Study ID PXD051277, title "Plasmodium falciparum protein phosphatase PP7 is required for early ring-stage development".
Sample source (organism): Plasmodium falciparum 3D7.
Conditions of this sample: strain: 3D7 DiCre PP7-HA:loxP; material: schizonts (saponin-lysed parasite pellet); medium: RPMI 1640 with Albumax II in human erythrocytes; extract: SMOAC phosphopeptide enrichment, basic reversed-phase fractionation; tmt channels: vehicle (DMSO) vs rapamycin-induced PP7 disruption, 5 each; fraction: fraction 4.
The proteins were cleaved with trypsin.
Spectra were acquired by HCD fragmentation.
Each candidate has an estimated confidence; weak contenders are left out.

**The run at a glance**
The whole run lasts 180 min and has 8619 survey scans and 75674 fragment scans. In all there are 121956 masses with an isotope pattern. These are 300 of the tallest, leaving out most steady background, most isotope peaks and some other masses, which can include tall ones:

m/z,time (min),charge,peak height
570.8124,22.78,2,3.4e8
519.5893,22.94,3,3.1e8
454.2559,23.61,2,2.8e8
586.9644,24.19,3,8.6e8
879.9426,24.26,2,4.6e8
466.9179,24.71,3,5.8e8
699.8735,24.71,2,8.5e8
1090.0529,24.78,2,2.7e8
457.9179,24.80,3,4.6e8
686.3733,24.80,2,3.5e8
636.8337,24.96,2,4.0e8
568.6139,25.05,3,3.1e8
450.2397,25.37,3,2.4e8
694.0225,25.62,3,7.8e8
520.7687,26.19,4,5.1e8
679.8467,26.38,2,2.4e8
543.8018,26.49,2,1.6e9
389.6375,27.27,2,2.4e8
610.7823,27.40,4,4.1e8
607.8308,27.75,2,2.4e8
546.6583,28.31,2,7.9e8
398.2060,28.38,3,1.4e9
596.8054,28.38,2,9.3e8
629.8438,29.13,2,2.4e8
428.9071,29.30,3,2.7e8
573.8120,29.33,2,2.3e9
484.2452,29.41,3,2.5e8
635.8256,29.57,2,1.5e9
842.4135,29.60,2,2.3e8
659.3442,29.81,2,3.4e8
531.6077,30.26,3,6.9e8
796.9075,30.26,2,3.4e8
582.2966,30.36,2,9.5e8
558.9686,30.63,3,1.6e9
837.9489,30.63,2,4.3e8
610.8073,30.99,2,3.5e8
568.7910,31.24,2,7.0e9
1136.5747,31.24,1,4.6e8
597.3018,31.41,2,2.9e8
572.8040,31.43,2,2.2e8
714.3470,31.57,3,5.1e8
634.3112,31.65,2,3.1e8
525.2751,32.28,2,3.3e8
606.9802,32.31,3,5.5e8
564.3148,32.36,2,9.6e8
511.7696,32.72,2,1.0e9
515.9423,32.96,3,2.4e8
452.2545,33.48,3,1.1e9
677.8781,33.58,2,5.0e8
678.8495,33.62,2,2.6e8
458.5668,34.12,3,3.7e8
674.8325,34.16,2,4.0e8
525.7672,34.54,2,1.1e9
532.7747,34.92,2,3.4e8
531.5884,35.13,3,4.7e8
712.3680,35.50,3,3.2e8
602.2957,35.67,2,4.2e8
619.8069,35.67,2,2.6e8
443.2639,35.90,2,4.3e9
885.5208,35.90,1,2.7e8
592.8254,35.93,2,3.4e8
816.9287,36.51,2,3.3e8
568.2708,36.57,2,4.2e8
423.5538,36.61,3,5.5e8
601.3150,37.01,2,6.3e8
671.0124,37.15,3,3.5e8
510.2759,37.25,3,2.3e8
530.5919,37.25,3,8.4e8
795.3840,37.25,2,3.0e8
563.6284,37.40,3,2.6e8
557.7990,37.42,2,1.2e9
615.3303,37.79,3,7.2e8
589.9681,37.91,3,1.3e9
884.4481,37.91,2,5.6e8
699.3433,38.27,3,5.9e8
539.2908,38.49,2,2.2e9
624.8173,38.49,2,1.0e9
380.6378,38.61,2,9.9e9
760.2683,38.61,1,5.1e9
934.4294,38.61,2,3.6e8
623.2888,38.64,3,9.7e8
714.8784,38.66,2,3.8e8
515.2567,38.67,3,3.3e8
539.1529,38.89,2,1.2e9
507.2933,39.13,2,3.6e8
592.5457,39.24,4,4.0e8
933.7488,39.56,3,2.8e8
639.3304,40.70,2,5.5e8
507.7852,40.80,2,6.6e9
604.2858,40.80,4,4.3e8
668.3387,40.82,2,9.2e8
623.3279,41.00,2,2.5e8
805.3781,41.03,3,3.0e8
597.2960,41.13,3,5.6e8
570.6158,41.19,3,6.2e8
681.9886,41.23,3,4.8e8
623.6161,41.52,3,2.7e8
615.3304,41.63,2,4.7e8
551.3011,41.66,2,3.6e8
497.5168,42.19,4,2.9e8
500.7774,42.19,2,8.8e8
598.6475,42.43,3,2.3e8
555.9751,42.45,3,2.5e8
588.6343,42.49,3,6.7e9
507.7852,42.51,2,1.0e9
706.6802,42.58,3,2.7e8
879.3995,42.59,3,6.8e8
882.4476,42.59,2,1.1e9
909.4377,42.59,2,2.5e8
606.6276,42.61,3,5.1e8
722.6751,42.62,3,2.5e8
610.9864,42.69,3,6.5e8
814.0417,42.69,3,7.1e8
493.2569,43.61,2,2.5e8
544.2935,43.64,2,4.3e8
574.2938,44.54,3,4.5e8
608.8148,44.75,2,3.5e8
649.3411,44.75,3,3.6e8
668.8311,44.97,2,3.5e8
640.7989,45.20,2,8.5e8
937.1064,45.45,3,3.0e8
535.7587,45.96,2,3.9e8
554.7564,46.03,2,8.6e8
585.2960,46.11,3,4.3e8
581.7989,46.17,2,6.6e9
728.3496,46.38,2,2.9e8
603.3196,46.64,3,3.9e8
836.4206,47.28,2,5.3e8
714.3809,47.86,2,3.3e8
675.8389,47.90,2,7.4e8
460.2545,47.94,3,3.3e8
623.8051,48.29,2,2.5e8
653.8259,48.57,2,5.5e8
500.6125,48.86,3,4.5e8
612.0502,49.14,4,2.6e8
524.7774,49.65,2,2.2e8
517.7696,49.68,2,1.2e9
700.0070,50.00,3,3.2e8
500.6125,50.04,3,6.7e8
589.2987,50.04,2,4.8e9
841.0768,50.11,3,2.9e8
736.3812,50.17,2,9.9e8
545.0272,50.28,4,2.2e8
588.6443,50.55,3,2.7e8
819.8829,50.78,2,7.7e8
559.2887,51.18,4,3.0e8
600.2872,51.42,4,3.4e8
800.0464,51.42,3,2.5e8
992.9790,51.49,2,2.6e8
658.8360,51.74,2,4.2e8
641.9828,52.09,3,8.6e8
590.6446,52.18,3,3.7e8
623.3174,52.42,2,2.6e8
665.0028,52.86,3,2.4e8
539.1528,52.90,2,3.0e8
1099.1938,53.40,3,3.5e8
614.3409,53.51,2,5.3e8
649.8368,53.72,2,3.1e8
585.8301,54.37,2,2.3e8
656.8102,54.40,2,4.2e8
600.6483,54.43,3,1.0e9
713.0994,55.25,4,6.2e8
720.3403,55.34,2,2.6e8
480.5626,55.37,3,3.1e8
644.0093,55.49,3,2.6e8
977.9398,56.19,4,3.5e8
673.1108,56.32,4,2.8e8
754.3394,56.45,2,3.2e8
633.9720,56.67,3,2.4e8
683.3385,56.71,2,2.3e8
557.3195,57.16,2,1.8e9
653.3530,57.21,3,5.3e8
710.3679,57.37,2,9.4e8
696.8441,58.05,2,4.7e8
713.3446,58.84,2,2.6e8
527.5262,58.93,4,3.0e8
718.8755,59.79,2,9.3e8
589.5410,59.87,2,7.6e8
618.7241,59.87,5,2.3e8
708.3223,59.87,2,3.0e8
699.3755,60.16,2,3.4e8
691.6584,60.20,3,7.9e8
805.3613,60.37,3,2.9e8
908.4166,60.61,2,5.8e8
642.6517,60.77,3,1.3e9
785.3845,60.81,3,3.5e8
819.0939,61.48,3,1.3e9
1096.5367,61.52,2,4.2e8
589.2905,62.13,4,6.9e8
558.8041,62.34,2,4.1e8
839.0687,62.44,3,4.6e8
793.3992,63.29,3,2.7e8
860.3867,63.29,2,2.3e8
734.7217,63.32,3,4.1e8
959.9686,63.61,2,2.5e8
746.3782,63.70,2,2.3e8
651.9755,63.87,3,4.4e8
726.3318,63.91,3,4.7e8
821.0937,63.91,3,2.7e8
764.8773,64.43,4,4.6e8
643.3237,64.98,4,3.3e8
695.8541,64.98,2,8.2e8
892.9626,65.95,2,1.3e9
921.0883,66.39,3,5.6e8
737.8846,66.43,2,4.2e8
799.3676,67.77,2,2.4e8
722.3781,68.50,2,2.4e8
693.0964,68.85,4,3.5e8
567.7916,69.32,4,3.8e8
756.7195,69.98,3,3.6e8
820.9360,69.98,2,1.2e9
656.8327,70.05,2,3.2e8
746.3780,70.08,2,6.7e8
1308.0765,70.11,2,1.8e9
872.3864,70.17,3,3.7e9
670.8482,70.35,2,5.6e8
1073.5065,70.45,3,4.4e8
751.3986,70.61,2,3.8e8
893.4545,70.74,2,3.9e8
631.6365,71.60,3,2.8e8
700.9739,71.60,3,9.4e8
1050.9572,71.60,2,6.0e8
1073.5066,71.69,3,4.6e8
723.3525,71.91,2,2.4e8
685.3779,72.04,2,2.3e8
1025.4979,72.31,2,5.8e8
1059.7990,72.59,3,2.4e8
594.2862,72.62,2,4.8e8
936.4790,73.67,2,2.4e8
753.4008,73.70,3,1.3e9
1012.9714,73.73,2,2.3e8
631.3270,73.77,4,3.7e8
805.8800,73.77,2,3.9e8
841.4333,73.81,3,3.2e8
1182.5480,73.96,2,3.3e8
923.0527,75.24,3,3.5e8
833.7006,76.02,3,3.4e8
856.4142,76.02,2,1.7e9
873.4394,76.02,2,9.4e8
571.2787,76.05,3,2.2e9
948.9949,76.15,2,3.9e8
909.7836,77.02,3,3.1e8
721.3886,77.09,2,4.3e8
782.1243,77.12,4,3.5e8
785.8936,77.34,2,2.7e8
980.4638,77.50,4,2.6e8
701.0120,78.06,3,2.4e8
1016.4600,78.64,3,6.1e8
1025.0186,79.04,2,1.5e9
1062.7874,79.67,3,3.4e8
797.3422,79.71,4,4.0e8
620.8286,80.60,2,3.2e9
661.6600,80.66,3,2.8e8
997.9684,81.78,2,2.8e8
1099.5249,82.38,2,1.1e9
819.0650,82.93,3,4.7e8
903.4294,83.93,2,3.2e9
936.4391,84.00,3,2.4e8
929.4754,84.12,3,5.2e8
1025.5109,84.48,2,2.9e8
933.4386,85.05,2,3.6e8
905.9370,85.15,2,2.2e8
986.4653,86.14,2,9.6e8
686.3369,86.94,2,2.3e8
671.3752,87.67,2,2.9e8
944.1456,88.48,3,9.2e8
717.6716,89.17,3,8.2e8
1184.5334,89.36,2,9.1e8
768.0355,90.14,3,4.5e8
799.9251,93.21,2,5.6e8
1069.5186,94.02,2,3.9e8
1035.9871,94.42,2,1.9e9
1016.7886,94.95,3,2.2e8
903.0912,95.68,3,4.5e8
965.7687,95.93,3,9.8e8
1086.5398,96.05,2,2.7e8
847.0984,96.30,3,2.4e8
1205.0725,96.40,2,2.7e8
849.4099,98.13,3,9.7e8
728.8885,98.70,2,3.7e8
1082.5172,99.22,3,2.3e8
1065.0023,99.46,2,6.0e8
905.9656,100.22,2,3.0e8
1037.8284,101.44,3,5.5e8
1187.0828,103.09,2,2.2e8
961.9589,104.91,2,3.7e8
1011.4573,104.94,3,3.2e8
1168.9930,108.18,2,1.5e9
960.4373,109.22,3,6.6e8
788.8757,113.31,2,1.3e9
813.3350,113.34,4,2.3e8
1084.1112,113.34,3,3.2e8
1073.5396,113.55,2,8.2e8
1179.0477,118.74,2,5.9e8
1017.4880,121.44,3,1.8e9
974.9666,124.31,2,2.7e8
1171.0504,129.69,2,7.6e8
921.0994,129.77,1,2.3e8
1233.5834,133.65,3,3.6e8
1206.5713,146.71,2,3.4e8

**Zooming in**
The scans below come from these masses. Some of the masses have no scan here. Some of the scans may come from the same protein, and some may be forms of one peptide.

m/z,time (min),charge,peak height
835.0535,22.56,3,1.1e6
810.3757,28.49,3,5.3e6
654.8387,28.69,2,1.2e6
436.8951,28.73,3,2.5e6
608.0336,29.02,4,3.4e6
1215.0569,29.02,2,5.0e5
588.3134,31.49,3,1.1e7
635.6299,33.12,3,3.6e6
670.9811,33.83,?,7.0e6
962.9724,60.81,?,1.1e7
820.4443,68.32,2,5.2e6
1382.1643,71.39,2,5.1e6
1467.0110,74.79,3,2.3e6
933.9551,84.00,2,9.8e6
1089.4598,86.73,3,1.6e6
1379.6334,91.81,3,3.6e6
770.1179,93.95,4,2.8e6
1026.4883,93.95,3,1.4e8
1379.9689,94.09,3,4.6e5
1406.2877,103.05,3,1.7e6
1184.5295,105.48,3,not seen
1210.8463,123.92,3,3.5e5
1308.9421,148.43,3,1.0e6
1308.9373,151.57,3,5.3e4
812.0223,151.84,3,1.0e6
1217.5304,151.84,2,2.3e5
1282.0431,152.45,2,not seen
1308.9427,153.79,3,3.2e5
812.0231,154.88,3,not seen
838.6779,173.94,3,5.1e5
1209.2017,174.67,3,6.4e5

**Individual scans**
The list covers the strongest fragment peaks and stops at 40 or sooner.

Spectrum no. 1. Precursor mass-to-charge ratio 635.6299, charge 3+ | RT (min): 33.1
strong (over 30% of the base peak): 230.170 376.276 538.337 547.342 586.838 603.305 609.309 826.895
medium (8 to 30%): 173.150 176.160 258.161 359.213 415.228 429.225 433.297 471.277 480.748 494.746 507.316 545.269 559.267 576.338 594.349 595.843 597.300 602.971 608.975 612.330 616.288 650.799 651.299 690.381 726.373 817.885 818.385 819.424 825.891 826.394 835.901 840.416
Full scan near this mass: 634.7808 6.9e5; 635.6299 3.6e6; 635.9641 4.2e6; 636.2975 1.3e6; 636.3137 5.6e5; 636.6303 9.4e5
Sequence: [+229.1629]-ERNNNMENS[+79.9663]MK[+229.1629] (very strong)
From: RNA-binding protein, putative (PF3D7_0927600, Q8I2N3)
Peak labels: {"230.170": "tag ion", "258.161": "b2++", "359.213": "b1+", "376.276": "y1+", "429.225": "b5++", "494.746": "b6++", "507.316": "y2+", "559.267": "b7++", "576.338": "y3-H3PO4+", "602.971": "prec-H3PO4+++", "612.330": "b3-NH3+", "616.288": "b8++", "650.799": "b9-H3PO4++", "651.299": "b9-H3PO4++ M+1", "690.381": "y4-H3PO4+", "726.373": "b4-NH3+", "819.424": "y5-H3PO4+", "840.416": "b5-NH3+"}

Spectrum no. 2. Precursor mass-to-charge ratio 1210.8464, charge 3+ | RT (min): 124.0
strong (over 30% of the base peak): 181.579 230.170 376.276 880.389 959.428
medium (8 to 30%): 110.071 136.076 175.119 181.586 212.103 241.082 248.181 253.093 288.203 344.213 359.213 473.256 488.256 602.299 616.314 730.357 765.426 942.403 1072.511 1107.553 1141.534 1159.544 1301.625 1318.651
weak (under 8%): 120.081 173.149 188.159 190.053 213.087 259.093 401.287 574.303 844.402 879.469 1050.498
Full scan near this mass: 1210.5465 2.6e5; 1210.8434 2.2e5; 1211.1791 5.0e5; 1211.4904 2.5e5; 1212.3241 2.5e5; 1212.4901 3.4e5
Sequence: [+229.1629]-EEQNNDLSVFS[+79.9663]SNEES[+79.9663]NPNNNNSNYILR (very weak) / [+229.1629]-EEQNNDLSVFSS[+79.9663]NEES[+79.9663]NPNNNNSNYILR (very weak) / [+229.1629]-EEQNNDLSVFS[+79.9663]S[+79.9663]NEESNPNNNNSNYILR (very weak)
Too few site-determining ions to place the modification firmly.
From: RNA-binding protein, putative (PF3D7_0927600, Q8I2N3)
Peak labels (best match): {"120.081": "immonium F", "136.076": "immonium Y", "175.119": "y1+", "212.103": "int NP", "230.170": "tag ion", "241.082": "int EE-H2O", "259.093": "int EE", "288.203": "y2+", "359.213": "b1+", "401.287": "y3+", "488.256": "b2+", "602.299": "y10-H2O++", "616.314": "b3+", "730.357": "b4+", "765.426": "y6+", "844.402": "b5+", "879.469": "y7+", "942.403": "b6-NH3+", "959.428": "b6+", "1072.511": "b7+", "1107.553": "y9+", "1141.534": "b8-H2O+", "1159.544": "b8+", "1301.625": "y11-NH3+", "1318.651": "y11+"}

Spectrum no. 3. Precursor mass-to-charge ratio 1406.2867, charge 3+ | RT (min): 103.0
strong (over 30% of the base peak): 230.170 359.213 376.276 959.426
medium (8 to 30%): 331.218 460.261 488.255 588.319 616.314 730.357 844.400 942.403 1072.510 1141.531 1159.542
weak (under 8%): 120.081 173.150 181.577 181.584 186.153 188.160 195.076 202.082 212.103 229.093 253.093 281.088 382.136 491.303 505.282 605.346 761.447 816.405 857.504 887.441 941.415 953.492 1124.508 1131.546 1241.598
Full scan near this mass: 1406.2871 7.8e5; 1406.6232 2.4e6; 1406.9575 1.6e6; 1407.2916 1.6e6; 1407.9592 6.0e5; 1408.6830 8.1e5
Sequence: [+229.1629]-EEQNNDLSVFS[+79.9663]SNEESNPNNNNS[+79.9663]NYILRNDK[+229.1629] (very weak) / [+229.1629]-EEQNNDLSVFSSNEES[+79.9663]NPNNNNS[+79.9663]NYILRNDK[+229.1629] (very weak) / [+229.1629]-EEQNNDLSVFSS[+79.9663]NEESNPNNNNS[+79.9663]NYILRNDK[+229.1629] (very weak) / [+229.1629]-EEQNNDLSVFS[+79.9663]SNEESNPNNNNSNY[+79.9663]ILRNDK[+229.1629] (very weak)
Too few site-determining ions to place the modification firmly.
From: RNA-binding protein, putative (PF3D7_0927600, Q8I2N3), if the peptide is right
Peak labels (best match): {"120.081": "immonium F", "202.082": "int SN", "212.103": "int NP", "229.093": "int NN", "230.170": "tag ion", "331.218": "a1+", "359.213": "b1+", "376.276": "y1+", "460.261": "a2+", "488.255": "b2+", "491.303": "y2+", "588.319": "a3+", "605.346": "y3+", "616.314": "b3+", "730.357": "b4+", "761.447": "y4+", "816.405": "a5+", "844.400": "b5+", "857.504": "y5-NH3+", "941.415": "b6-H2O+", "942.403": "b6-NH3+", "959.426": "b6+", "1072.510": "b7+", "1131.546": "a8+", "1141.531": "b8-H2O+", "1159.542": "b8+"}

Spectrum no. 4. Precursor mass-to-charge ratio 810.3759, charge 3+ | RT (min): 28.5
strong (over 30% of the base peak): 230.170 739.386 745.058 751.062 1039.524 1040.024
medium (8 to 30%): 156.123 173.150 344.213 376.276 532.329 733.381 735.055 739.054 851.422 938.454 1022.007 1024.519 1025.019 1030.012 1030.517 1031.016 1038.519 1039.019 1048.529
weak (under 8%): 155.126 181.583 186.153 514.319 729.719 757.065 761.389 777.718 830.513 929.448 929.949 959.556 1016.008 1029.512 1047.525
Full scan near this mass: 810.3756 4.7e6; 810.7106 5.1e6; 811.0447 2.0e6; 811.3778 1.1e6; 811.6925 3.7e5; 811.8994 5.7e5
Sequence: [+229.1629]-NK[+229.1629]EENC[+57.0215]QS[+79.9663]RDSS[+79.9663]K[+229.1629] (weak) / [+229.1629]-NK[+229.1629]EENC[+57.0215]QS[+79.9663]RDS[+79.9663]SK[+229.1629] (very weak)
Too few site-determining ions to place the modification firmly.
From: RNA-binding protein, putative (PF3D7_0927600, Q8I2N3)
Peak labels (best match): {"230.170": "tag ion", "344.213": "b1+", "376.276": "y1+", "532.329": "y3-H3PO4+", "777.718": "prec-H3PO4+++", "830.513": "b3+", "851.422": "b10-H3PO4++", "959.556": "b4+"}

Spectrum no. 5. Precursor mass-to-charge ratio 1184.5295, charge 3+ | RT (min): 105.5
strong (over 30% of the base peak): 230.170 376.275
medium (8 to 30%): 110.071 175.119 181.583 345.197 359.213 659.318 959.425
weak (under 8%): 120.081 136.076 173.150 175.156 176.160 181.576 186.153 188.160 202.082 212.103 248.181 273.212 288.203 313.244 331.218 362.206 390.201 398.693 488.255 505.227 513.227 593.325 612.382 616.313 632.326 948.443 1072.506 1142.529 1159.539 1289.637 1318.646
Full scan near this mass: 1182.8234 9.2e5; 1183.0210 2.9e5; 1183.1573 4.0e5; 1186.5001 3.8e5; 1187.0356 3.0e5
Sequence: [+229.1629]-EEQNNDLSVFS[+79.9663]SNEESNPNNNNSNYILR as its M+1 isotope (very weak) / [+229.1629]-EEQNNDLSVFSSNEES[+79.9663]NPNNNNSNYILR as its M+1 isotope (very weak) / [+229.1629]-EEQNNDLSVFSS[+79.9663]NEESNPNNNNSNYILR as its M+1 isotope (very weak)
Too few site-determining ions to place the modification firmly.
From: RNA-binding protein, putative (PF3D7_0927600, Q8I2N3)
Peak labels (best match): {"120.081": "immonium F", "136.076": "immonium Y", "175.119": "y1+", "230.170": "tag ion", "288.203": "y2+", "331.218": "a1+", "359.213": "b1+", "488.255": "b2+", "616.313": "b3+", "959.425": "b6+", "1072.506": "b7+", "1159.539": "b8+", "1318.646": "y11+"}

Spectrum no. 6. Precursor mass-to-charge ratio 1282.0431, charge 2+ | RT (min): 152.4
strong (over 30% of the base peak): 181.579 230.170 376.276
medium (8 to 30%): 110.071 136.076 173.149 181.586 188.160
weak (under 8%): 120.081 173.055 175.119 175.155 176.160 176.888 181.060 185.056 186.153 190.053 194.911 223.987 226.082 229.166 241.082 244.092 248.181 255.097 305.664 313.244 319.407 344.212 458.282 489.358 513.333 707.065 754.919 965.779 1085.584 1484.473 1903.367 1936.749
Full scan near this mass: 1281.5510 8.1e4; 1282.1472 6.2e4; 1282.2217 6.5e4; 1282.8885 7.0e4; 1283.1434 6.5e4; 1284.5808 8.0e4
Sequence: none found

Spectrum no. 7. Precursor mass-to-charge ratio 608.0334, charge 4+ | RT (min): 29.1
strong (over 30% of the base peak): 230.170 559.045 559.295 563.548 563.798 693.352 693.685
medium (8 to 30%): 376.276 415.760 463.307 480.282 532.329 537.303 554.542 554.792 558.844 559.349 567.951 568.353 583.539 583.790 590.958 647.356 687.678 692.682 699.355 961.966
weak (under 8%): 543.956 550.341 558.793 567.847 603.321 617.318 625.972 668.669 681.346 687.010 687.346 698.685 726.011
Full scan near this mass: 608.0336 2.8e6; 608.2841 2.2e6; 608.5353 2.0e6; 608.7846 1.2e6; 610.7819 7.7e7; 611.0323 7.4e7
Sequence: [+229.1629]-NK[+229.1629]EENC[+57.0215]QS[+79.9663]RDS[+79.9663]SK[+229.1629] (strong)
From: RNA-binding protein, putative (PF3D7_0927600, Q8I2N3)
Peak labels: {"230.170": "tag ion", "376.276": "y1+", "415.760": "b3++", "463.307": "y2+", "480.282": "b4++", "532.329": "y3-H3PO4+", "537.303": "b5++", "583.539": "prec-H3PO4++++", "583.790": "prec-H3PO4++++ M+1", "617.318": "b6++", "647.356": "y4-H3PO4+", "681.346": "b7++"}

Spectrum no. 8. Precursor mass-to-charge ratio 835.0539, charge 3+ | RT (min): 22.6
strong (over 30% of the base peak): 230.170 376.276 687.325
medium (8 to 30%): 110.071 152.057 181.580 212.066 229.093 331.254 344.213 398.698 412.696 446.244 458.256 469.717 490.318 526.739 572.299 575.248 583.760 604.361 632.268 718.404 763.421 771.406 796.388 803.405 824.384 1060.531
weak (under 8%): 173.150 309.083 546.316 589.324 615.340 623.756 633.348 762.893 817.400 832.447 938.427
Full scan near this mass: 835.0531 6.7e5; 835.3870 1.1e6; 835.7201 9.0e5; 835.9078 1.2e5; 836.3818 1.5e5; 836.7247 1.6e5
Sequence: [+229.1629]-NNNDHNNNNYNNNNNNK[+229.1629] (very strong)
From: Anaphase-promoting complex subunit 1, putative (PF3D7_0728100, Q8IBH6)
Peak labels: {"110.071": "immonium H", "229.093": "int NN", "230.170": "tag ion", "344.213": "b1+", "376.276": "y1+", "412.696": "b5++", "458.256": "b2+", "469.717": "b6++", "490.318": "y2+", "526.739": "b7++", "572.299": "b3+", "575.248": "b8-NH3++", "583.760": "b8++", "604.361": "y3+", "632.268": "b9-NH3++", "687.325": "b4+", "718.404": "y4+", "796.388": "a5+", "824.384": "b5+", "832.447": "y5+", "938.427": "b6+", "1060.531": "y7+"}

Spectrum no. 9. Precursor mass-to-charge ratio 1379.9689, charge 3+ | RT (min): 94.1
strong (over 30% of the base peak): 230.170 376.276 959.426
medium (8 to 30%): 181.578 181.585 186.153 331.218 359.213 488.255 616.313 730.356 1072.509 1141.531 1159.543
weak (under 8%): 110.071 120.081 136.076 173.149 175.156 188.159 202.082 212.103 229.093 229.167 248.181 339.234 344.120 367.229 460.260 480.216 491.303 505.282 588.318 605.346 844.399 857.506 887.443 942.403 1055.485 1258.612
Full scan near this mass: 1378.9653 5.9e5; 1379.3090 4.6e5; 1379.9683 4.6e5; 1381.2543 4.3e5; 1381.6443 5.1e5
Sequence: [+229.1629]-EEQNNDLSVFSSNEESNPNNNNSNY[+79.9663]ILRNDK[+229.1629] as its M+1 isotope (very weak) / [+229.1629]-EEQNNDLSVFSSNEESNPNNNNS[+79.9663]NYILRNDK[+229.1629] as its M+1 isotope (very weak) / [+229.1629]-EEQNNDLSVFS[+79.9663]SNEESNPNNNNSNYILRNDK[+229.1629] as its M+1 isotope (very weak) / [+229.1629]-EEQNNDLSVFSSNEES[+79.9663]NPNNNNSNYILRNDK[+229.1629] as its M+1 isotope (very weak)
Too few site-determining ions to place the modification firmly.
From: RNA-binding protein, putative (PF3D7_0927600, Q8I2N3), if the peptide is right
Peak labels (best match): {"120.081": "immonium F", "136.076": "immonium Y", "202.082": "int SN", "212.103": "int NP", "229.093": "int NN", "230.170": "tag ion", "331.218": "a1+", "344.120": "int NND", "359.213": "b1+", "376.276": "y1+", "460.260": "a2+", "488.255": "b2+", "491.303": "y2+", "588.318": "a3+", "605.346": "y3+", "616.313": "b3+", "730.356": "b4+", "844.399": "b5+", "857.506": "y5-NH3+", "942.403": "b6-NH3+", "959.426": "b6+", "1055.485": "b7-NH3+", "1072.509": "b7+", "1141.531": "b8-H2O+", "1159.543": "b8+", "1258.612": "b9+"}

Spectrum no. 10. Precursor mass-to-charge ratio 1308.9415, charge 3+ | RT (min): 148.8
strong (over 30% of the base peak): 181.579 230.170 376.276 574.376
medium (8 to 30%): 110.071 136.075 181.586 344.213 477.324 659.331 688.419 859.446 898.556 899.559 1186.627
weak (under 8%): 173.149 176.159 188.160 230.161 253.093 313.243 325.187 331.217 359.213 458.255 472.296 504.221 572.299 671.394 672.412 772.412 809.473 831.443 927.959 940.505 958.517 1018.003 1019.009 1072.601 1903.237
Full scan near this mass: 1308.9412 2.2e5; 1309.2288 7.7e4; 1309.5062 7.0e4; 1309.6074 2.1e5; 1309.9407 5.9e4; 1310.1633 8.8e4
Sequence: [+229.1629]-NNNSISVLDYT[+79.9663]VS[+79.9663]HDVT[+79.9663]LDENNIPLNPTK[+229.1629] (very weak) / [+229.1629]-NNNSISVLDY[+79.9663]TVS[+79.9663]HDVT[+79.9663]LDENNIPLNPTK[+229.1629] (very weak) / [+229.1629]-NNNSISVLDY[+79.9663]T[+79.9663]VS[+79.9663]HDVTLDENNIPLNPTK[+229.1629] (very weak) / [+229.1629]-NNNSISVLDY[+79.9663]T[+79.9663]VSHDVT[+79.9663]LDENNIPLNPTK[+229.1629] (very weak)
Too few site-determining ions to place the modification firmly.
From: RNA-binding protein, putative (PF3D7_0927600, Q8I2N3)
Peak labels (best match): {"110.071": "immonium H", "136.075": "immonium Y", "230.161": "y2-H2O++", "230.170": "tag ion", "253.093": "int HD", "325.187": "int NIP", "344.213": "b1+", "376.276": "y1+", "458.255": "b2+", "477.324": "y2+", "572.299": "b3+", "574.376": "y3+", "659.331": "b4+", "671.394": "y4-NH3+", "688.419": "y4+", "772.412": "b5+", "859.446": "b6+", "898.556": "y6+", "899.559": "y6+ M+1", "940.505": "b7-H2O+", "958.517": "b7+", "1186.627": "b9+"}

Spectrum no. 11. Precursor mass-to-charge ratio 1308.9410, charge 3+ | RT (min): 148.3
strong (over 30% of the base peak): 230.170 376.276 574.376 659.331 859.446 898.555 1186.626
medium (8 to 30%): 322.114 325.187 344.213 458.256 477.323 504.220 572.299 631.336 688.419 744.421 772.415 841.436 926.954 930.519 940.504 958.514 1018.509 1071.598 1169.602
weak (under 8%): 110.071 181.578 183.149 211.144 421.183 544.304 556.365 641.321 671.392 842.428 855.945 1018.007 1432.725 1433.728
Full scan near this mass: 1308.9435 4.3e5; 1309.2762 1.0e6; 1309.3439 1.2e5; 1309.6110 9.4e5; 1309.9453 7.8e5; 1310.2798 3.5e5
Sequence: [+229.1629]-NNNSISVLDYT[+79.9663]VS[+79.9663]HDVT[+79.9663]LDENNIPLNPTK[+229.1629] (moderate) / [+229.1629]-NNNSISVLDY[+79.9663]T[+79.9663]VS[+79.9663]HDVTLDENNIPLNPTK[+229.1629] (very weak) / [+229.1629]-NNNSISVLDY[+79.9663]TVS[+79.9663]HDVT[+79.9663]LDENNIPLNPTK[+229.1629] (very weak) / [+229.1629]-NNNSISVLDY[+79.9663]T[+79.9663]VSHDVT[+79.9663]LDENNIPLNPTK[+229.1629] (very weak)
Too few site-determining ions to place the modification firmly.
From: RNA-binding protein, putative (PF3D7_0927600, Q8I2N3)
Peak labels (best match): {"110.071": "immonium H", "183.149": "int IP-CO", "211.144": "int IP", "230.170": "tag ion", "325.187": "int NIP", "344.213": "b1+", "376.276": "y1+", "458.256": "b2+", "477.323": "y2+", "544.304": "a3+", "556.365": "y3-H2O+", "572.299": "b3+", "574.376": "y3+", "631.336": "a4+", "641.321": "b4-H2O+", "659.331": "b4+", "671.392": "y4-NH3+", "688.419": "y4+", "744.421": "a5+", "772.415": "b5+", "841.436": "b6-H2O+", "842.428": "b6-NH3+", "859.446": "b6+", "898.555": "y6+", "930.519": "a7+", "940.504": "b7-H2O+", "958.514": "b7+", "1071.598": "b8+", "1169.602": "b9-NH3+", "1186.626": "b9+", "1432.725": "b11-H3PO4+", "1433.728": "b11-H3PO4+ M+1"}

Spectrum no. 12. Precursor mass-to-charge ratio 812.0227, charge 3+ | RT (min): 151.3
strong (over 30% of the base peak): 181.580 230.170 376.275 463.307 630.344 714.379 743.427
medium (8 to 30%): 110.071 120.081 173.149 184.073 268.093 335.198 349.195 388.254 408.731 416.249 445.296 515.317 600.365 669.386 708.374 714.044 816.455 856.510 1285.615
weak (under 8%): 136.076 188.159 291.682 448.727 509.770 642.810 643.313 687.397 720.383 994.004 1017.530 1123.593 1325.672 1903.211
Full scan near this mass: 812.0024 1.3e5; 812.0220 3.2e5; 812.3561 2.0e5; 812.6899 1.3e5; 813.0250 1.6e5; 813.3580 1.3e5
Sequence: [+229.1629]-WVDLLS[+79.9663]S[+79.9663]ESNFS[+79.9663]HSK[+229.1629] (strong) / [+229.1629]-WVDLLSS[+79.9663]ES[+79.9663]NFS[+79.9663]HSK[+229.1629] (very weak) / [+229.1629]-WVDLLS[+79.9663]SES[+79.9663]NFS[+79.9663]HSK[+229.1629] (very weak)
Too few site-determining ions to place the modification firmly.
From: RNA-binding protein, putative (PF3D7_0927600, Q8I2N3)
Peak labels (best match): {"110.071": "immonium H", "120.081": "immonium F", "230.170": "tag ion", "291.682": "y3-H2O++", "335.198": "y4-H3PO4++", "376.275": "y1+", "388.254": "a1+", "408.731": "y5-H3PO4++", "416.249": "b1+", "445.296": "y2-H2O+", "463.307": "y2+", "515.317": "b2+", "600.365": "y3+", "630.344": "b3+", "669.386": "y4-H3PO4+", "743.427": "b4+", "816.455": "y5-H3PO4+", "856.510": "b5+", "1017.530": "y7-H3PO4+"}

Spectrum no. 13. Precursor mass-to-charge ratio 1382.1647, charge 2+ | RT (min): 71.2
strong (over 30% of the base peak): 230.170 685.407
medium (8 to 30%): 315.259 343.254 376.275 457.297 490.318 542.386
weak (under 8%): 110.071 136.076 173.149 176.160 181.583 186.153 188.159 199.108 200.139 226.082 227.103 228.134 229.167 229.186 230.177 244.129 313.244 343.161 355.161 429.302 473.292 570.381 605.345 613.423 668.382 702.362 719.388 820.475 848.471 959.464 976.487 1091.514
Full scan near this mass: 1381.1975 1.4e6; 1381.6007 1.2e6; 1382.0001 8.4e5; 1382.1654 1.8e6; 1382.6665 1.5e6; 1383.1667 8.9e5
Sequence: [+229.1629]-INLDYPEQNNNQDQENDNK[+229.1629] (very strong)
From: RNA-binding protein, putative (PF3D7_0927600, Q8I2N3)
Peak labels: {"136.076": "immonium Y", "199.108": "int PE-CO", "200.139": "int NL-CO", "227.103": "int PE", "228.134": "int NL", "230.170": "tag ion", "315.259": "a1+", "343.161": "int NLD", "343.254": "b1+", "355.161": "int PEQ", "376.275": "y1+", "429.302": "a2+", "457.297": "b2+", "473.292": "y2-NH3+", "490.318": "y2+", "542.386": "a3+", "570.381": "b3+", "605.345": "y3+", "668.382": "b4-NH3+", "685.407": "b4+", "702.362": "y4-NH3+", "719.388": "y4+", "820.475": "a5+", "848.471": "b5+", "959.464": "y6-NH3+", "976.487": "y6+", "1091.514": "y7+"}

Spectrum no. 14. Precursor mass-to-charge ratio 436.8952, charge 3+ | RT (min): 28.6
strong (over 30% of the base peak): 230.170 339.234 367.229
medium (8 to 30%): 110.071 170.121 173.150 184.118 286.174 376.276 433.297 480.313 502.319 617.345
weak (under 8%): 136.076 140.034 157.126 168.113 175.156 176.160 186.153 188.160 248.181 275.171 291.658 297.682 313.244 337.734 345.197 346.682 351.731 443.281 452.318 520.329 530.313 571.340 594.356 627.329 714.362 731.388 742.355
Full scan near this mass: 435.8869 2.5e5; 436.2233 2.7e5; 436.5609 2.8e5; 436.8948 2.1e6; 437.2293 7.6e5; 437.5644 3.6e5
Sequence: [+229.1629]-HLNDS[+79.9663]GK[+229.1629] (very strong)
From: Anaphase-promoting complex subunit 1, putative (PF3D7_0728100, Q8IBH6)
Peak labels: {"110.071": "immonium H", "184.118": "b1++", "230.170": "tag ion", "297.682": "b3++", "339.234": "a1+", "346.682": "b4-NH3++", "367.229": "b1+", "376.276": "y1+", "433.297": "y2+", "452.318": "a2+", "480.313": "b2+", "502.319": "y3-H3PO4+", "594.356": "b3+", "617.345": "y4-H3PO4+", "731.388": "y5-H3PO4+"}

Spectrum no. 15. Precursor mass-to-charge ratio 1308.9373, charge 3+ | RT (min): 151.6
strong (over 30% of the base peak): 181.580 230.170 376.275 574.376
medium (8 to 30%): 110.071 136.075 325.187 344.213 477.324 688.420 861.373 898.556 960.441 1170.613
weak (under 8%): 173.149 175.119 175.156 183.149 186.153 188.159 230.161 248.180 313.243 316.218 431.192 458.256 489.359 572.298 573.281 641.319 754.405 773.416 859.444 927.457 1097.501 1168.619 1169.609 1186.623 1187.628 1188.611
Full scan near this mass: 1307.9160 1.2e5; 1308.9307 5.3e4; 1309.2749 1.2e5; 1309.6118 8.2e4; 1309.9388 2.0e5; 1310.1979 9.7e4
Sequence: [+229.1629]-NNNSISVLDYT[+79.9663]VS[+79.9663]HDVT[+79.9663]LDENNIPLNPTK[+229.1629] (very weak) / [+229.1629]-NNNSISVLDY[+79.9663]T[+79.9663]VS[+79.9663]HDVTLDENNIPLNPTK[+229.1629] (very weak) / [+229.1629]-NNNSISVLDY[+79.9663]TVS[+79.9663]HDVT[+79.9663]LDENNIPLNPTK[+229.1629] (very weak) / [+229.1629]-NNNSISVLDY[+79.9663]T[+79.9663]VSHDVT[+79.9663]LDENNIPLNPTK[+229.1629] (very weak)
Too few site-determining ions to place the modification firmly.
From: RNA-binding protein, putative (PF3D7_0927600, Q8I2N3), if the peptide is right
Peak labels (best match): {"110.071": "immonium H", "136.075": "immonium Y", "230.161": "y2-H2O++", "230.170": "tag ion", "316.218": "a1+", "325.187": "int NIP", "344.213": "b1+", "376.275": "y1+", "458.256": "b2+", "477.324": "y2+", "572.298": "b3+", "574.376": "y3+", "641.319": "b4-H2O+", "688.420": "y4+", "754.405": "b5-H2O+", "859.444": "b6+", "898.556": "y6+", "1168.619": "b9-H2O+", "1169.609": "b9-NH3+", "1170.613": "b9-NH3+ M+1", "1186.623": "b9+", "1187.628": "b9+ M+1"}

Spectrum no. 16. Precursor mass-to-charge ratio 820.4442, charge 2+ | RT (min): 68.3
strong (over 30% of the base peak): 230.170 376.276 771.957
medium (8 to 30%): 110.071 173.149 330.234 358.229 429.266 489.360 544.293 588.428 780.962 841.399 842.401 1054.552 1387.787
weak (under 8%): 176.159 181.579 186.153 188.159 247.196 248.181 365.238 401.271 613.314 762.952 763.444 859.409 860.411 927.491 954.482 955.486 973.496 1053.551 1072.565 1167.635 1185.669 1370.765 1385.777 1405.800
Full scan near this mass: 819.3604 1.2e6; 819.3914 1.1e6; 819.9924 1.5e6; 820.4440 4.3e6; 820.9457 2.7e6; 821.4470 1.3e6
Sequence: [+229.1629]-QADS[+79.9663]NNIVIK[+229.1629] (very strong)
From: RNA-binding protein, putative (PF3D7_0927600, Q8I2N3)
Peak labels: {"230.170": "tag ion", "330.234": "a1+", "358.229": "b1+", "376.276": "y1+", "401.271": "a2+", "429.266": "b2+", "489.360": "y2+", "544.293": "b3+", "588.428": "y3+", "613.314": "b4-H3PO4+", "841.399": "b6-H3PO4+", "842.401": "b6-H3PO4+ M+1", "954.482": "b7-H3PO4+", "1053.551": "b8-H3PO4+"}

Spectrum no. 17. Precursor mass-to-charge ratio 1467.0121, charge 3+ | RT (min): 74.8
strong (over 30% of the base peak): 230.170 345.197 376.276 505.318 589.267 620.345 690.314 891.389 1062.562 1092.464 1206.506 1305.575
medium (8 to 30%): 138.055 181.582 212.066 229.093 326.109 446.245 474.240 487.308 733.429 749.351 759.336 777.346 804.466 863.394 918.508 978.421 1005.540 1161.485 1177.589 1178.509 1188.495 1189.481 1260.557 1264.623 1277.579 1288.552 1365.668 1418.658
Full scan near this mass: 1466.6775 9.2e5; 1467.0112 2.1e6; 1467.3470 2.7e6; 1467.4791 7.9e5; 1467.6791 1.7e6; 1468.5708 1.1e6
Sequence: unknown

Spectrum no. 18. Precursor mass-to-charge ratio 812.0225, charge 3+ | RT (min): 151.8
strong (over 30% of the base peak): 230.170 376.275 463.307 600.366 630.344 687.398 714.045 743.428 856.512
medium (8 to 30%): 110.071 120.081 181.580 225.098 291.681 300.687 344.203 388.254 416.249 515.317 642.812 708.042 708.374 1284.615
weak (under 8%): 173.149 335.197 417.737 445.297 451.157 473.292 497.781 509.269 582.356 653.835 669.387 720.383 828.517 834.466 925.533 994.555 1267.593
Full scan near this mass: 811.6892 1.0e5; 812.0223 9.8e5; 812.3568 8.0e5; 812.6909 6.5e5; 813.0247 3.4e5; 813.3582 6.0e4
Same precursor as scan 12. A modification may sit on another residue here, which would move the fragments between the two sites. Recurring here: that scan's b1+, b2+, b3+, b4+, b5+, y1+, y2+ and y3+.
Sequence: [+229.1629]-WVDLLS[+79.9663]S[+79.9663]ES[+79.9663]NFSHSK[+229.1629] (strong)
From: RNA-binding protein, putative (PF3D7_0927600, Q8I2N3)
Peak labels: {"110.071": "immonium H", "120.081": "immonium F", "225.098": "int SH", "230.170": "tag ion", "291.681": "y3-H2O++", "300.687": "y3++", "335.197": "y4-H2O++", "344.203": "y4++", "376.275": "y1+", "388.254": "a1+", "416.249": "b1+", "417.737": "y5++", "445.297": "y2-H2O+", "463.307": "y2+", "509.269": "y7-H3PO4++", "515.317": "b2+", "582.356": "y3-H2O+", "600.366": "y3+", "630.344": "b3+", "669.387": "y4-H2O+", "687.398": "y4+", "743.428": "b4+", "828.517": "a5+", "834.466": "y5+", "856.512": "b5+", "925.533": "b6-H3PO4+"}

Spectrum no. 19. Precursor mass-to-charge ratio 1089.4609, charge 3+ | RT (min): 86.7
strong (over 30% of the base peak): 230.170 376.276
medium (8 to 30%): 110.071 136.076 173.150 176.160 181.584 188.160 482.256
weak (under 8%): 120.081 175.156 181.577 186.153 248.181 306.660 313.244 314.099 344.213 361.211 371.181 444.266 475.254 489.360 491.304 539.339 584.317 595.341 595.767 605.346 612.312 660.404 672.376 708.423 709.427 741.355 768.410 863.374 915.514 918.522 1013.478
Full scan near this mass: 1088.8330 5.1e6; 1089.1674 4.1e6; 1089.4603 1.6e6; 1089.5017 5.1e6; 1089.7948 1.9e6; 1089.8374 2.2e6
Sequence: [+229.1629]-MNHEYGNNYNTYDS[+79.9663]EIEDYNDK[+229.1629] (very weak) / [+229.1629]-MNHEYGNNY[+79.9663]NTYDSEIEDYNDK[+229.1629] (very weak) / [+229.1629]-MNHEYGNNYNTY[+79.9663]DSEIEDYNDK[+229.1629] (very weak) / [+229.1629]-MNHEYGNNYNT[+79.9663]YDSEIEDYNDK[+229.1629] (very weak)
Too few site-determining ions to place the modification firmly.
From: Ion transport domain-containing protein (PF3D7_1430000, Q8ILG4), if the peptide is right
Peak labels (best match): {"110.071": "immonium H", "136.076": "immonium Y", "230.170": "tag ion", "306.660": "b3++", "361.211": "b1+", "371.181": "b4++", "376.276": "y1+", "475.254": "b2+", "491.304": "y2+", "584.317": "a3+", "605.346": "y3+", "612.312": "b3+", "741.355": "b4+", "768.410": "y4+"}

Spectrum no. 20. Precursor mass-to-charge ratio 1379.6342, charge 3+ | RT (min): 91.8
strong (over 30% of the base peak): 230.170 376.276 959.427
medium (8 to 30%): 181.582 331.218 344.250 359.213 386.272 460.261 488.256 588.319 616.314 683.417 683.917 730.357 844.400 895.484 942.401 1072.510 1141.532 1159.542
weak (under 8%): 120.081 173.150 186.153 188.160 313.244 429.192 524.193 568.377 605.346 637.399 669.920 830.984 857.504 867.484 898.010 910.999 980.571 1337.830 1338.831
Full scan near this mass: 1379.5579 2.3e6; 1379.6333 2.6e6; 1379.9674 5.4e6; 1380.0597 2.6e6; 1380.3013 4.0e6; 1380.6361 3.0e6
Sequence: [+229.1629]-EEQNNDLSVFSSNEESNPNNNNS[+79.9663]NYILRNDK[+229.1629] (very weak) / [+229.1629]-EEQNNDLSVFSSNEESNPNNNNSNY[+79.9663]ILRNDK[+229.1629] (very weak) / [+229.1629]-EEQNNDLSVFS[+79.9663]SNEESNPNNNNSNYILRNDK[+229.1629] (very weak) / [+229.1629]-EEQNNDLSVFSS[+79.9663]NEESNPNNNNSNYILRNDK[+229.1629] (very weak)
Too few site-determining ions to place the modification firmly.
From: RNA-binding protein, putative (PF3D7_0927600, Q8I2N3), if the peptide is right
Peak labels (best match): {"120.081": "immonium F", "230.170": "tag ion", "331.218": "a1+", "359.213": "b1+", "376.276": "y1+", "460.261": "a2+", "488.256": "b2+", "588.319": "a3+", "605.346": "y3+", "616.314": "b3+", "730.357": "b4+", "844.400": "b5+", "857.504": "y5-NH3+", "942.401": "b6-NH3+", "959.427": "b6+", "1072.510": "b7+", "1141.532": "b8-H2O+", "1159.542": "b8+"}

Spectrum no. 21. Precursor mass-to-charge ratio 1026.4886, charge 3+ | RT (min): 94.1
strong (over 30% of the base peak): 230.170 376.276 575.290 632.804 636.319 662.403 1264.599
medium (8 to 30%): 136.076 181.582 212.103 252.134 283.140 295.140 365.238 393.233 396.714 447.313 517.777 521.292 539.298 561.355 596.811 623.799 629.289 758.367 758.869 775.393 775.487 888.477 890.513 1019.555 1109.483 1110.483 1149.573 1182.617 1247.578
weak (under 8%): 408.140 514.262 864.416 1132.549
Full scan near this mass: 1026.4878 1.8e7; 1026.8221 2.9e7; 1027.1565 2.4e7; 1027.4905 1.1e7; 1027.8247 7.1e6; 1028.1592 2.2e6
Sequence: [+229.1629]-YQDRLEDDPAT[+79.9663]PNAYEDITNAK[+229.1629] (very strong)
From: RNA-binding protein, putative (PF3D7_0927600, Q8I2N3)
Peak labels: {"136.076": "immonium Y", "212.103": "int PN", "230.170": "tag ion", "283.140": "int PNA", "365.238": "a1+", "376.276": "y1+", "393.233": "b1+", "396.714": "b4++", "408.140": "int YED", "447.313": "y2+", "514.262": "int DRLE", "517.777": "b6++", "521.292": "b2+", "561.355": "y3+", "575.290": "b7++", "623.799": "b8-H2O++", "632.804": "b8++", "636.319": "b3+", "662.403": "y4+", "758.367": "b11-H3PO4++", "758.869": "b11-H3PO4++ M+1", "775.393": "b4-NH3+", "775.487": "y5+", "888.477": "b5-NH3+", "890.513": "y6+", "1019.555": "y7+", "1132.549": "b7-NH3+", "1149.573": "b7+", "1182.617": "y8+", "1247.578": "b8-NH3+", "1264.599": "b8+"}

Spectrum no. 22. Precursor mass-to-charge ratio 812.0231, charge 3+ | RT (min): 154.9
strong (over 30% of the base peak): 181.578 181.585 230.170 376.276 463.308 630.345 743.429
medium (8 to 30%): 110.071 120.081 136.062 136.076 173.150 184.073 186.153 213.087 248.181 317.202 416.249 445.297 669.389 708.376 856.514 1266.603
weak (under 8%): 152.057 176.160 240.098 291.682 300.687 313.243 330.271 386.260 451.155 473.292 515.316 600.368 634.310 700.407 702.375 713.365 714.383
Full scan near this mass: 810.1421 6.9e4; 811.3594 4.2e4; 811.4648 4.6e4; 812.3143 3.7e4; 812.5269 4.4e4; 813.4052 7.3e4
Sequence: [+229.1629]-WVDLLSS[+79.9663]ES[+79.9663]NFS[+79.9663]HSK[+229.1629] (very weak) / [+229.1629]-WVDLLS[+79.9663]SES[+79.9663]NFS[+79.9663]HSK[+229.1629] (very weak) / [+229.1629]-WVDLLS[+79.9663]S[+79.9663]ESNFS[+79.9663]HSK[+229.1629] (very weak)
Too few site-determining ions to place the modification firmly.
From: RNA-binding protein, putative (PF3D7_0927600, Q8I2N3)
Peak labels (best match): {"110.071": "immonium H", "120.081": "immonium F", "230.170": "tag ion", "291.682": "y3-H2O++", "300.687": "y3++", "376.276": "y1+", "416.249": "b1+", "445.297": "y2-H2O+", "463.308": "y2+", "515.316": "b2+", "600.368": "y3+", "630.345": "b3+", "669.389": "y4-H3PO4+", "743.429": "b4+", "856.514": "b5+"}

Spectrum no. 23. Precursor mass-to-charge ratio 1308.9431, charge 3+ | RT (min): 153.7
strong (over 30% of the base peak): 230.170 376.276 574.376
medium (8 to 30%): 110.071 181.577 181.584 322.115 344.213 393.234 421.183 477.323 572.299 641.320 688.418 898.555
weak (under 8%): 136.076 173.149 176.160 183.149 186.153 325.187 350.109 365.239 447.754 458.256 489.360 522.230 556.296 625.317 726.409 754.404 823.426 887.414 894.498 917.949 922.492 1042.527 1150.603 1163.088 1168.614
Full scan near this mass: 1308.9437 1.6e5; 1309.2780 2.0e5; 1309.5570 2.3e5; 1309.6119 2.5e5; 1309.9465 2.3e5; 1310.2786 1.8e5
Sequence: [+229.1629]-NNNS[+79.9663]ISVLDYTVS[+79.9663]HDVT[+79.9663]LDENNIPLNPTK[+229.1629] (very weak) / [+229.1629]-NNNS[+79.9663]ISVLDYT[+79.9663]VS[+79.9663]HDVTLDENNIPLNPTK[+229.1629] (very weak) / [+229.1629]-NNNS[+79.9663]ISVLDYT[+79.9663]VSHDVT[+79.9663]LDENNIPLNPTK[+229.1629] (very weak) / [+229.1629]-NNNS[+79.9663]ISVLDY[+79.9663]TVS[+79.9663]HDVTLDENNIPLNPTK[+229.1629] (very weak)
Too few site-determining ions to place the modification firmly.
From: RNA-binding protein, putative (PF3D7_0927600, Q8I2N3), if the peptide is right
Peak labels (best match): {"110.071": "immonium H", "136.076": "immonium Y", "230.170": "tag ion", "325.187": "int NIP", "344.213": "b1+", "376.276": "y1+", "458.256": "b2+", "477.323": "y2+", "572.299": "b3+", "574.376": "y3+", "641.320": "b4-H3PO4+", "688.418": "y4+", "754.404": "b5-H3PO4+", "898.555": "y6+", "1168.614": "b9-H3PO4+"}

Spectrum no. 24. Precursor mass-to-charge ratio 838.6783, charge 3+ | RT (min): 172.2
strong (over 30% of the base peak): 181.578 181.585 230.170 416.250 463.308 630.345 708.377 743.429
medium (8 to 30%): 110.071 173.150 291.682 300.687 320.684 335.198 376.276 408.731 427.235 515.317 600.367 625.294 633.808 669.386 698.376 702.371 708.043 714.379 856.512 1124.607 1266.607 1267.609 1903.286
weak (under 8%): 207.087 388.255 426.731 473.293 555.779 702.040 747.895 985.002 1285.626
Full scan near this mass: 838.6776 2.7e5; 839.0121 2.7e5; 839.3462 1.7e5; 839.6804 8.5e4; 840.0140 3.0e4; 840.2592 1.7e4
Compared with scan 12, the neutral mass is about 79.97 Da heavier. Shared peaks include scan 12's b1+, b2+, b3+, b4+, b5+, y1+, y2+ and y3+.
Sequence: [+229.1629]-WVDLLS[+79.9663]S[+79.9663]ES[+79.9663]NFS[+79.9663]HSK[+229.1629] (strong)
From: RNA-binding protein, putative (PF3D7_0927600, Q8I2N3)
Peak labels: {"110.071": "immonium H", "230.170": "tag ion", "291.682": "y3-H2O++", "300.687": "y3++", "335.198": "y4-H3PO4++", "376.276": "y1+", "388.255": "a1+", "408.731": "y5-H3PO4++", "416.250": "b1+", "463.308": "y2+", "515.317": "b2+", "600.367": "y3+", "630.345": "b3+", "669.386": "y4-H3PO4+", "743.429": "b4+", "856.512": "b5+"}

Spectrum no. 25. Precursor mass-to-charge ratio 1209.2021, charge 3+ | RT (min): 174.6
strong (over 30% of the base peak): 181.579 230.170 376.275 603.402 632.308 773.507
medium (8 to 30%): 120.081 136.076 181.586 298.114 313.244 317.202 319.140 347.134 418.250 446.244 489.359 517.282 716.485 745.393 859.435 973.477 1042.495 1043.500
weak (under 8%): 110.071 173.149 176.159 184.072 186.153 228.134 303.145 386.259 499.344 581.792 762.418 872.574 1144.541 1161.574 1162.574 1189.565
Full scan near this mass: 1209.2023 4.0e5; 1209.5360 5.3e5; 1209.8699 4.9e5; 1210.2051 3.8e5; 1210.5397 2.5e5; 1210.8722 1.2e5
Sequence: [+229.1629]-SEADLNNS[+79.9663]FLNS[+79.9663]YNGDLDNS[+79.9663]NVGINLK[+229.1629] (weak) / [+229.1629]-SEADLNNS[+79.9663]FLNSY[+79.9663]NGDLDNS[+79.9663]NVGINLK[+229.1629] (very weak) / [+229.1629]-SEADLNNS[+79.9663]FLNS[+79.9663]Y[+79.9663]NGDLDNSNVGINLK[+229.1629] (very weak) / [+229.1629]-SEADLNNSFLNS[+79.9663]Y[+79.9663]NGDLDNS[+79.9663]NVGINLK[+229.1629] (very weak)
Too few site-determining ions to place the modification firmly.
From: RNA-binding protein, putative (PF3D7_0927600, Q8I2N3)
Peak labels (best match): {"120.081": "immonium F", "136.076": "immonium Y", "228.134": "int LN", "230.170": "tag ion", "317.202": "b1+", "376.275": "y1+", "418.250": "a2+", "446.244": "b2+", "489.359": "y2+", "517.282": "b3+", "603.402": "y3+", "632.308": "b4+", "716.485": "y4+", "745.393": "b5+", "773.507": "y5+", "859.435": "b6+", "872.574": "y6+", "973.477": "b7+", "1042.495": "b8-H3PO4+", "1043.500": "b8-H3PO4+ M+1", "1189.565": "b9-H3PO4+"}

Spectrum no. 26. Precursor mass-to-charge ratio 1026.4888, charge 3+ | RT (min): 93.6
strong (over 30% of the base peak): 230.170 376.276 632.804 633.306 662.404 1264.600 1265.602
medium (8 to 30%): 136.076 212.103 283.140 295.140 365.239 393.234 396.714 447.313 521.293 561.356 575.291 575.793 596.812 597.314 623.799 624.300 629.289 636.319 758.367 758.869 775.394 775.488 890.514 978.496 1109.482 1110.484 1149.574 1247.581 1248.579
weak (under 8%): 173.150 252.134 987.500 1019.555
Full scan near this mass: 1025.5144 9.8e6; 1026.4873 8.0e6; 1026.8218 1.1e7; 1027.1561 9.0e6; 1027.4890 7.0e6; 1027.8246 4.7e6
Same precursor as scan 21. Recurring here: scan 21's b8++, y1+, y2+, y3+, y4+, y5+, y6+ and y7+.
Sequence: [+229.1629]-YQDRLEDDPAT[+79.9663]PNAYEDITNAK[+229.1629] (very strong)
From: RNA-binding protein, putative (PF3D7_0927600, Q8I2N3)
Peak labels: {"136.076": "immonium Y", "212.103": "int PN", "230.170": "tag ion", "283.140": "int PNA", "365.239": "a1+", "376.276": "y1+", "393.234": "b1+", "396.714": "b4++", "447.313": "y2+", "521.293": "b2+", "561.356": "y3+", "575.291": "b7++", "575.793": "b7++ M+1", "623.799": "b8-H2O++", "624.300": "b8-H2O++ M+1", "632.804": "b8++", "633.306": "b8++ M+1", "636.319": "b3+", "662.404": "y4+", "758.367": "b11-H3PO4++", "758.869": "b11-H3PO4++ M+1", "775.394": "b4-NH3+", "775.488": "y5+", "890.514": "y6+", "1019.555": "y7+", "1149.574": "b7+", "1247.581": "b8-NH3+", "1248.579": "b8-NH3+ M+1", "1264.600": "b8+", "1265.602": "b8+ M+1"}

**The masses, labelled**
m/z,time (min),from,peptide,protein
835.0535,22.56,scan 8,[+229.1629]-NNNDHNNNNYNNNNNNK[+229.1629],"Anaphase-promoting complex subunit 1, putative (Q8IBH6)"
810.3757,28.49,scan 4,[+229.1629]-NK[+229.1629]EENC[+57.0215]QS[+79.9663]RDSS[+79.9663]K[+229.1629] (site uncertain),"RNA-binding protein, putative (Q8I2N3)"
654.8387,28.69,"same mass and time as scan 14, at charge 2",[+229.1629]-HLNDS[+79.9663]GK[+229.1629],"Anaphase-promoting complex subunit 1, putative (Q8IBH6)"
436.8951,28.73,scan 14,[+229.1629]-HLNDS[+79.9663]GK[+229.1629],"Anaphase-promoting complex subunit 1, putative (Q8IBH6)"
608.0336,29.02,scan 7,[+229.1629]-NK[+229.1629]EENC[+57.0215]QS[+79.9663]RDS[+79.9663]SK[+229.1629],"RNA-binding protein, putative (Q8I2N3)"
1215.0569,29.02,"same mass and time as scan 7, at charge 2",[+229.1629]-NK[+229.1629]EENC[+57.0215]QS[+79.9663]RDS[+79.9663]SK[+229.1629],"RNA-binding protein, putative (Q8I2N3)"
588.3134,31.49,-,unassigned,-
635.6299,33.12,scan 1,[+229.1629]-ERNNNMENS[+79.9663]MK[+229.1629],"RNA-binding protein, putative (Q8I2N3)"
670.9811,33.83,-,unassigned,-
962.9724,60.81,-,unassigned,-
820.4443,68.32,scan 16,[+229.1629]-QADS[+79.9663]NNIVIK[+229.1629],"RNA-binding protein, putative (Q8I2N3)"
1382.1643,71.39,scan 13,[+229.1629]-INLDYPEQNNNQDQENDNK[+229.1629],"RNA-binding protein, putative (Q8I2N3)"
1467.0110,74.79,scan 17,unassigned,-
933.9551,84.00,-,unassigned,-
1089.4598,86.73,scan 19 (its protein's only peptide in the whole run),[+229.1629]-MNHEYGNNYNTYDS[+79.9663]EIEDYNDK[+229.1629] (only a guess),"Ion transport domain-containing protein (Q8ILG4), if the peptide is right (rests on one peptide)"
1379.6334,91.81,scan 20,[+229.1629]-EEQNNDLSVFSSNEESNPNNNNS[+79.9663]NYILRNDK[+229.1629] (only a guess),"RNA-binding protein, putative (Q8I2N3), if the peptide is right"
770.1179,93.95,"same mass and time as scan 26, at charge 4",[+229.1629]-YQDRLEDDPAT[+79.9663]PNAYEDITNAK[+229.1629],"RNA-binding protein, putative (Q8I2N3)"
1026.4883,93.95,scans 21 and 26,[+229.1629]-YQDRLEDDPAT[+79.9663]PNAYEDITNAK[+229.1629],"RNA-binding protein, putative (Q8I2N3)"
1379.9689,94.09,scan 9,[+229.1629]-EEQNNDLSVFSSNEESNPNNNNSNY[+79.9663]ILRNDK[+229.1629] as its M+1 isotope (only a guess),"RNA-binding protein, putative (Q8I2N3), if the peptide is right"
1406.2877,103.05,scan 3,[+229.1629]-EEQNNDLSVFS[+79.9663]SNEESNPNNNNS[+79.9663]NYILRNDK[+229.1629] (only a guess),"RNA-binding protein, putative (Q8I2N3), if the peptide is right"
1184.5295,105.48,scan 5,[+229.1629]-EEQNNDLSVFS[+79.9663]SNEESNPNNNNSNYILR as its M+1 isotope (site uncertain),"RNA-binding protein, putative (Q8I2N3)"
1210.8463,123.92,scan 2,[+229.1629]-EEQNNDLSVFS[+79.9663]SNEES[+79.9663]NPNNNNSNYILR (site uncertain),"RNA-binding protein, putative (Q8I2N3)"
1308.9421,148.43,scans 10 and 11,[+229.1629]-NNNSISVLDYT[+79.9663]VS[+79.9663]HDVT[+79.9663]LDENNIPLNPTK[+229.1629] (site uncertain),"RNA-binding protein, putative (Q8I2N3)"
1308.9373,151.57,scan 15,[+229.1629]-NNNSISVLDYT[+79.9663]VS[+79.9663]HDVT[+79.9663]LDENNIPLNPTK[+229.1629] (only a guess),"RNA-binding protein, putative (Q8I2N3), if the peptide is right"
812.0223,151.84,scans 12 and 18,[+229.1629]-WVDLLS[+79.9663]S[+79.9663]ES[+79.9663]NFSHSK[+229.1629],"RNA-binding protein, putative (Q8I2N3)"
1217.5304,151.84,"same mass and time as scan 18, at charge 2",[+229.1629]-WVDLLS[+79.9663]S[+79.9663]ES[+79.9663]NFSHSK[+229.1629],"RNA-binding protein, putative (Q8I2N3)"
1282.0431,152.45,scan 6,unassigned,-
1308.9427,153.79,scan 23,[+229.1629]-NNNS[+79.9663]ISVLDYTVS[+79.9663]HDVT[+79.9663]LDENNIPLNPTK[+229.1629] (only a guess),"RNA-binding protein, putative (Q8I2N3), if the peptide is right"
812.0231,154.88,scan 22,[+229.1629]-WVDLLSS[+79.9663]ES[+79.9663]NFS[+79.9663]HSK[+229.1629] (site uncertain),"RNA-binding protein, putative (Q8I2N3)"
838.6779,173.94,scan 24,[+229.1629]-WVDLLS[+79.9663]S[+79.9663]ES[+79.9663]NFS[+79.9663]HSK[+229.1629],"RNA-binding protein, putative (Q8I2N3)"
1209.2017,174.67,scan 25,[+229.1629]-SEADLNNS[+79.9663]FLNS[+79.9663]YNGDLDNS[+79.9663]NVGINLK[+229.1629] (site uncertain),"RNA-binding protein, putative (Q8I2N3)"

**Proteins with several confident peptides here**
- Scans 1, 2, 4, 5, 7, 10, 11, 12, 13, 16, 18, 21, 22, 24, 25 and 26: 9 peptides of RNA-binding protein, putative (PF3D7_0927600, Q8I2N3). These scans cover residues 6-20, 39-65, 202-220, 234-261, 295-307, 368-407, 441-450 and 555-576 of its 595 residues. Scans 3, 9, 15, 20 and 23 may belong here too.
- Scans 8 and 14: 2 peptides of Anaphase-promoting complex subunit 1, putative (PF3D7_0728100, Q8IBH6). These scans cover residues 947-963 and 4071-4077 of its 5561 residues.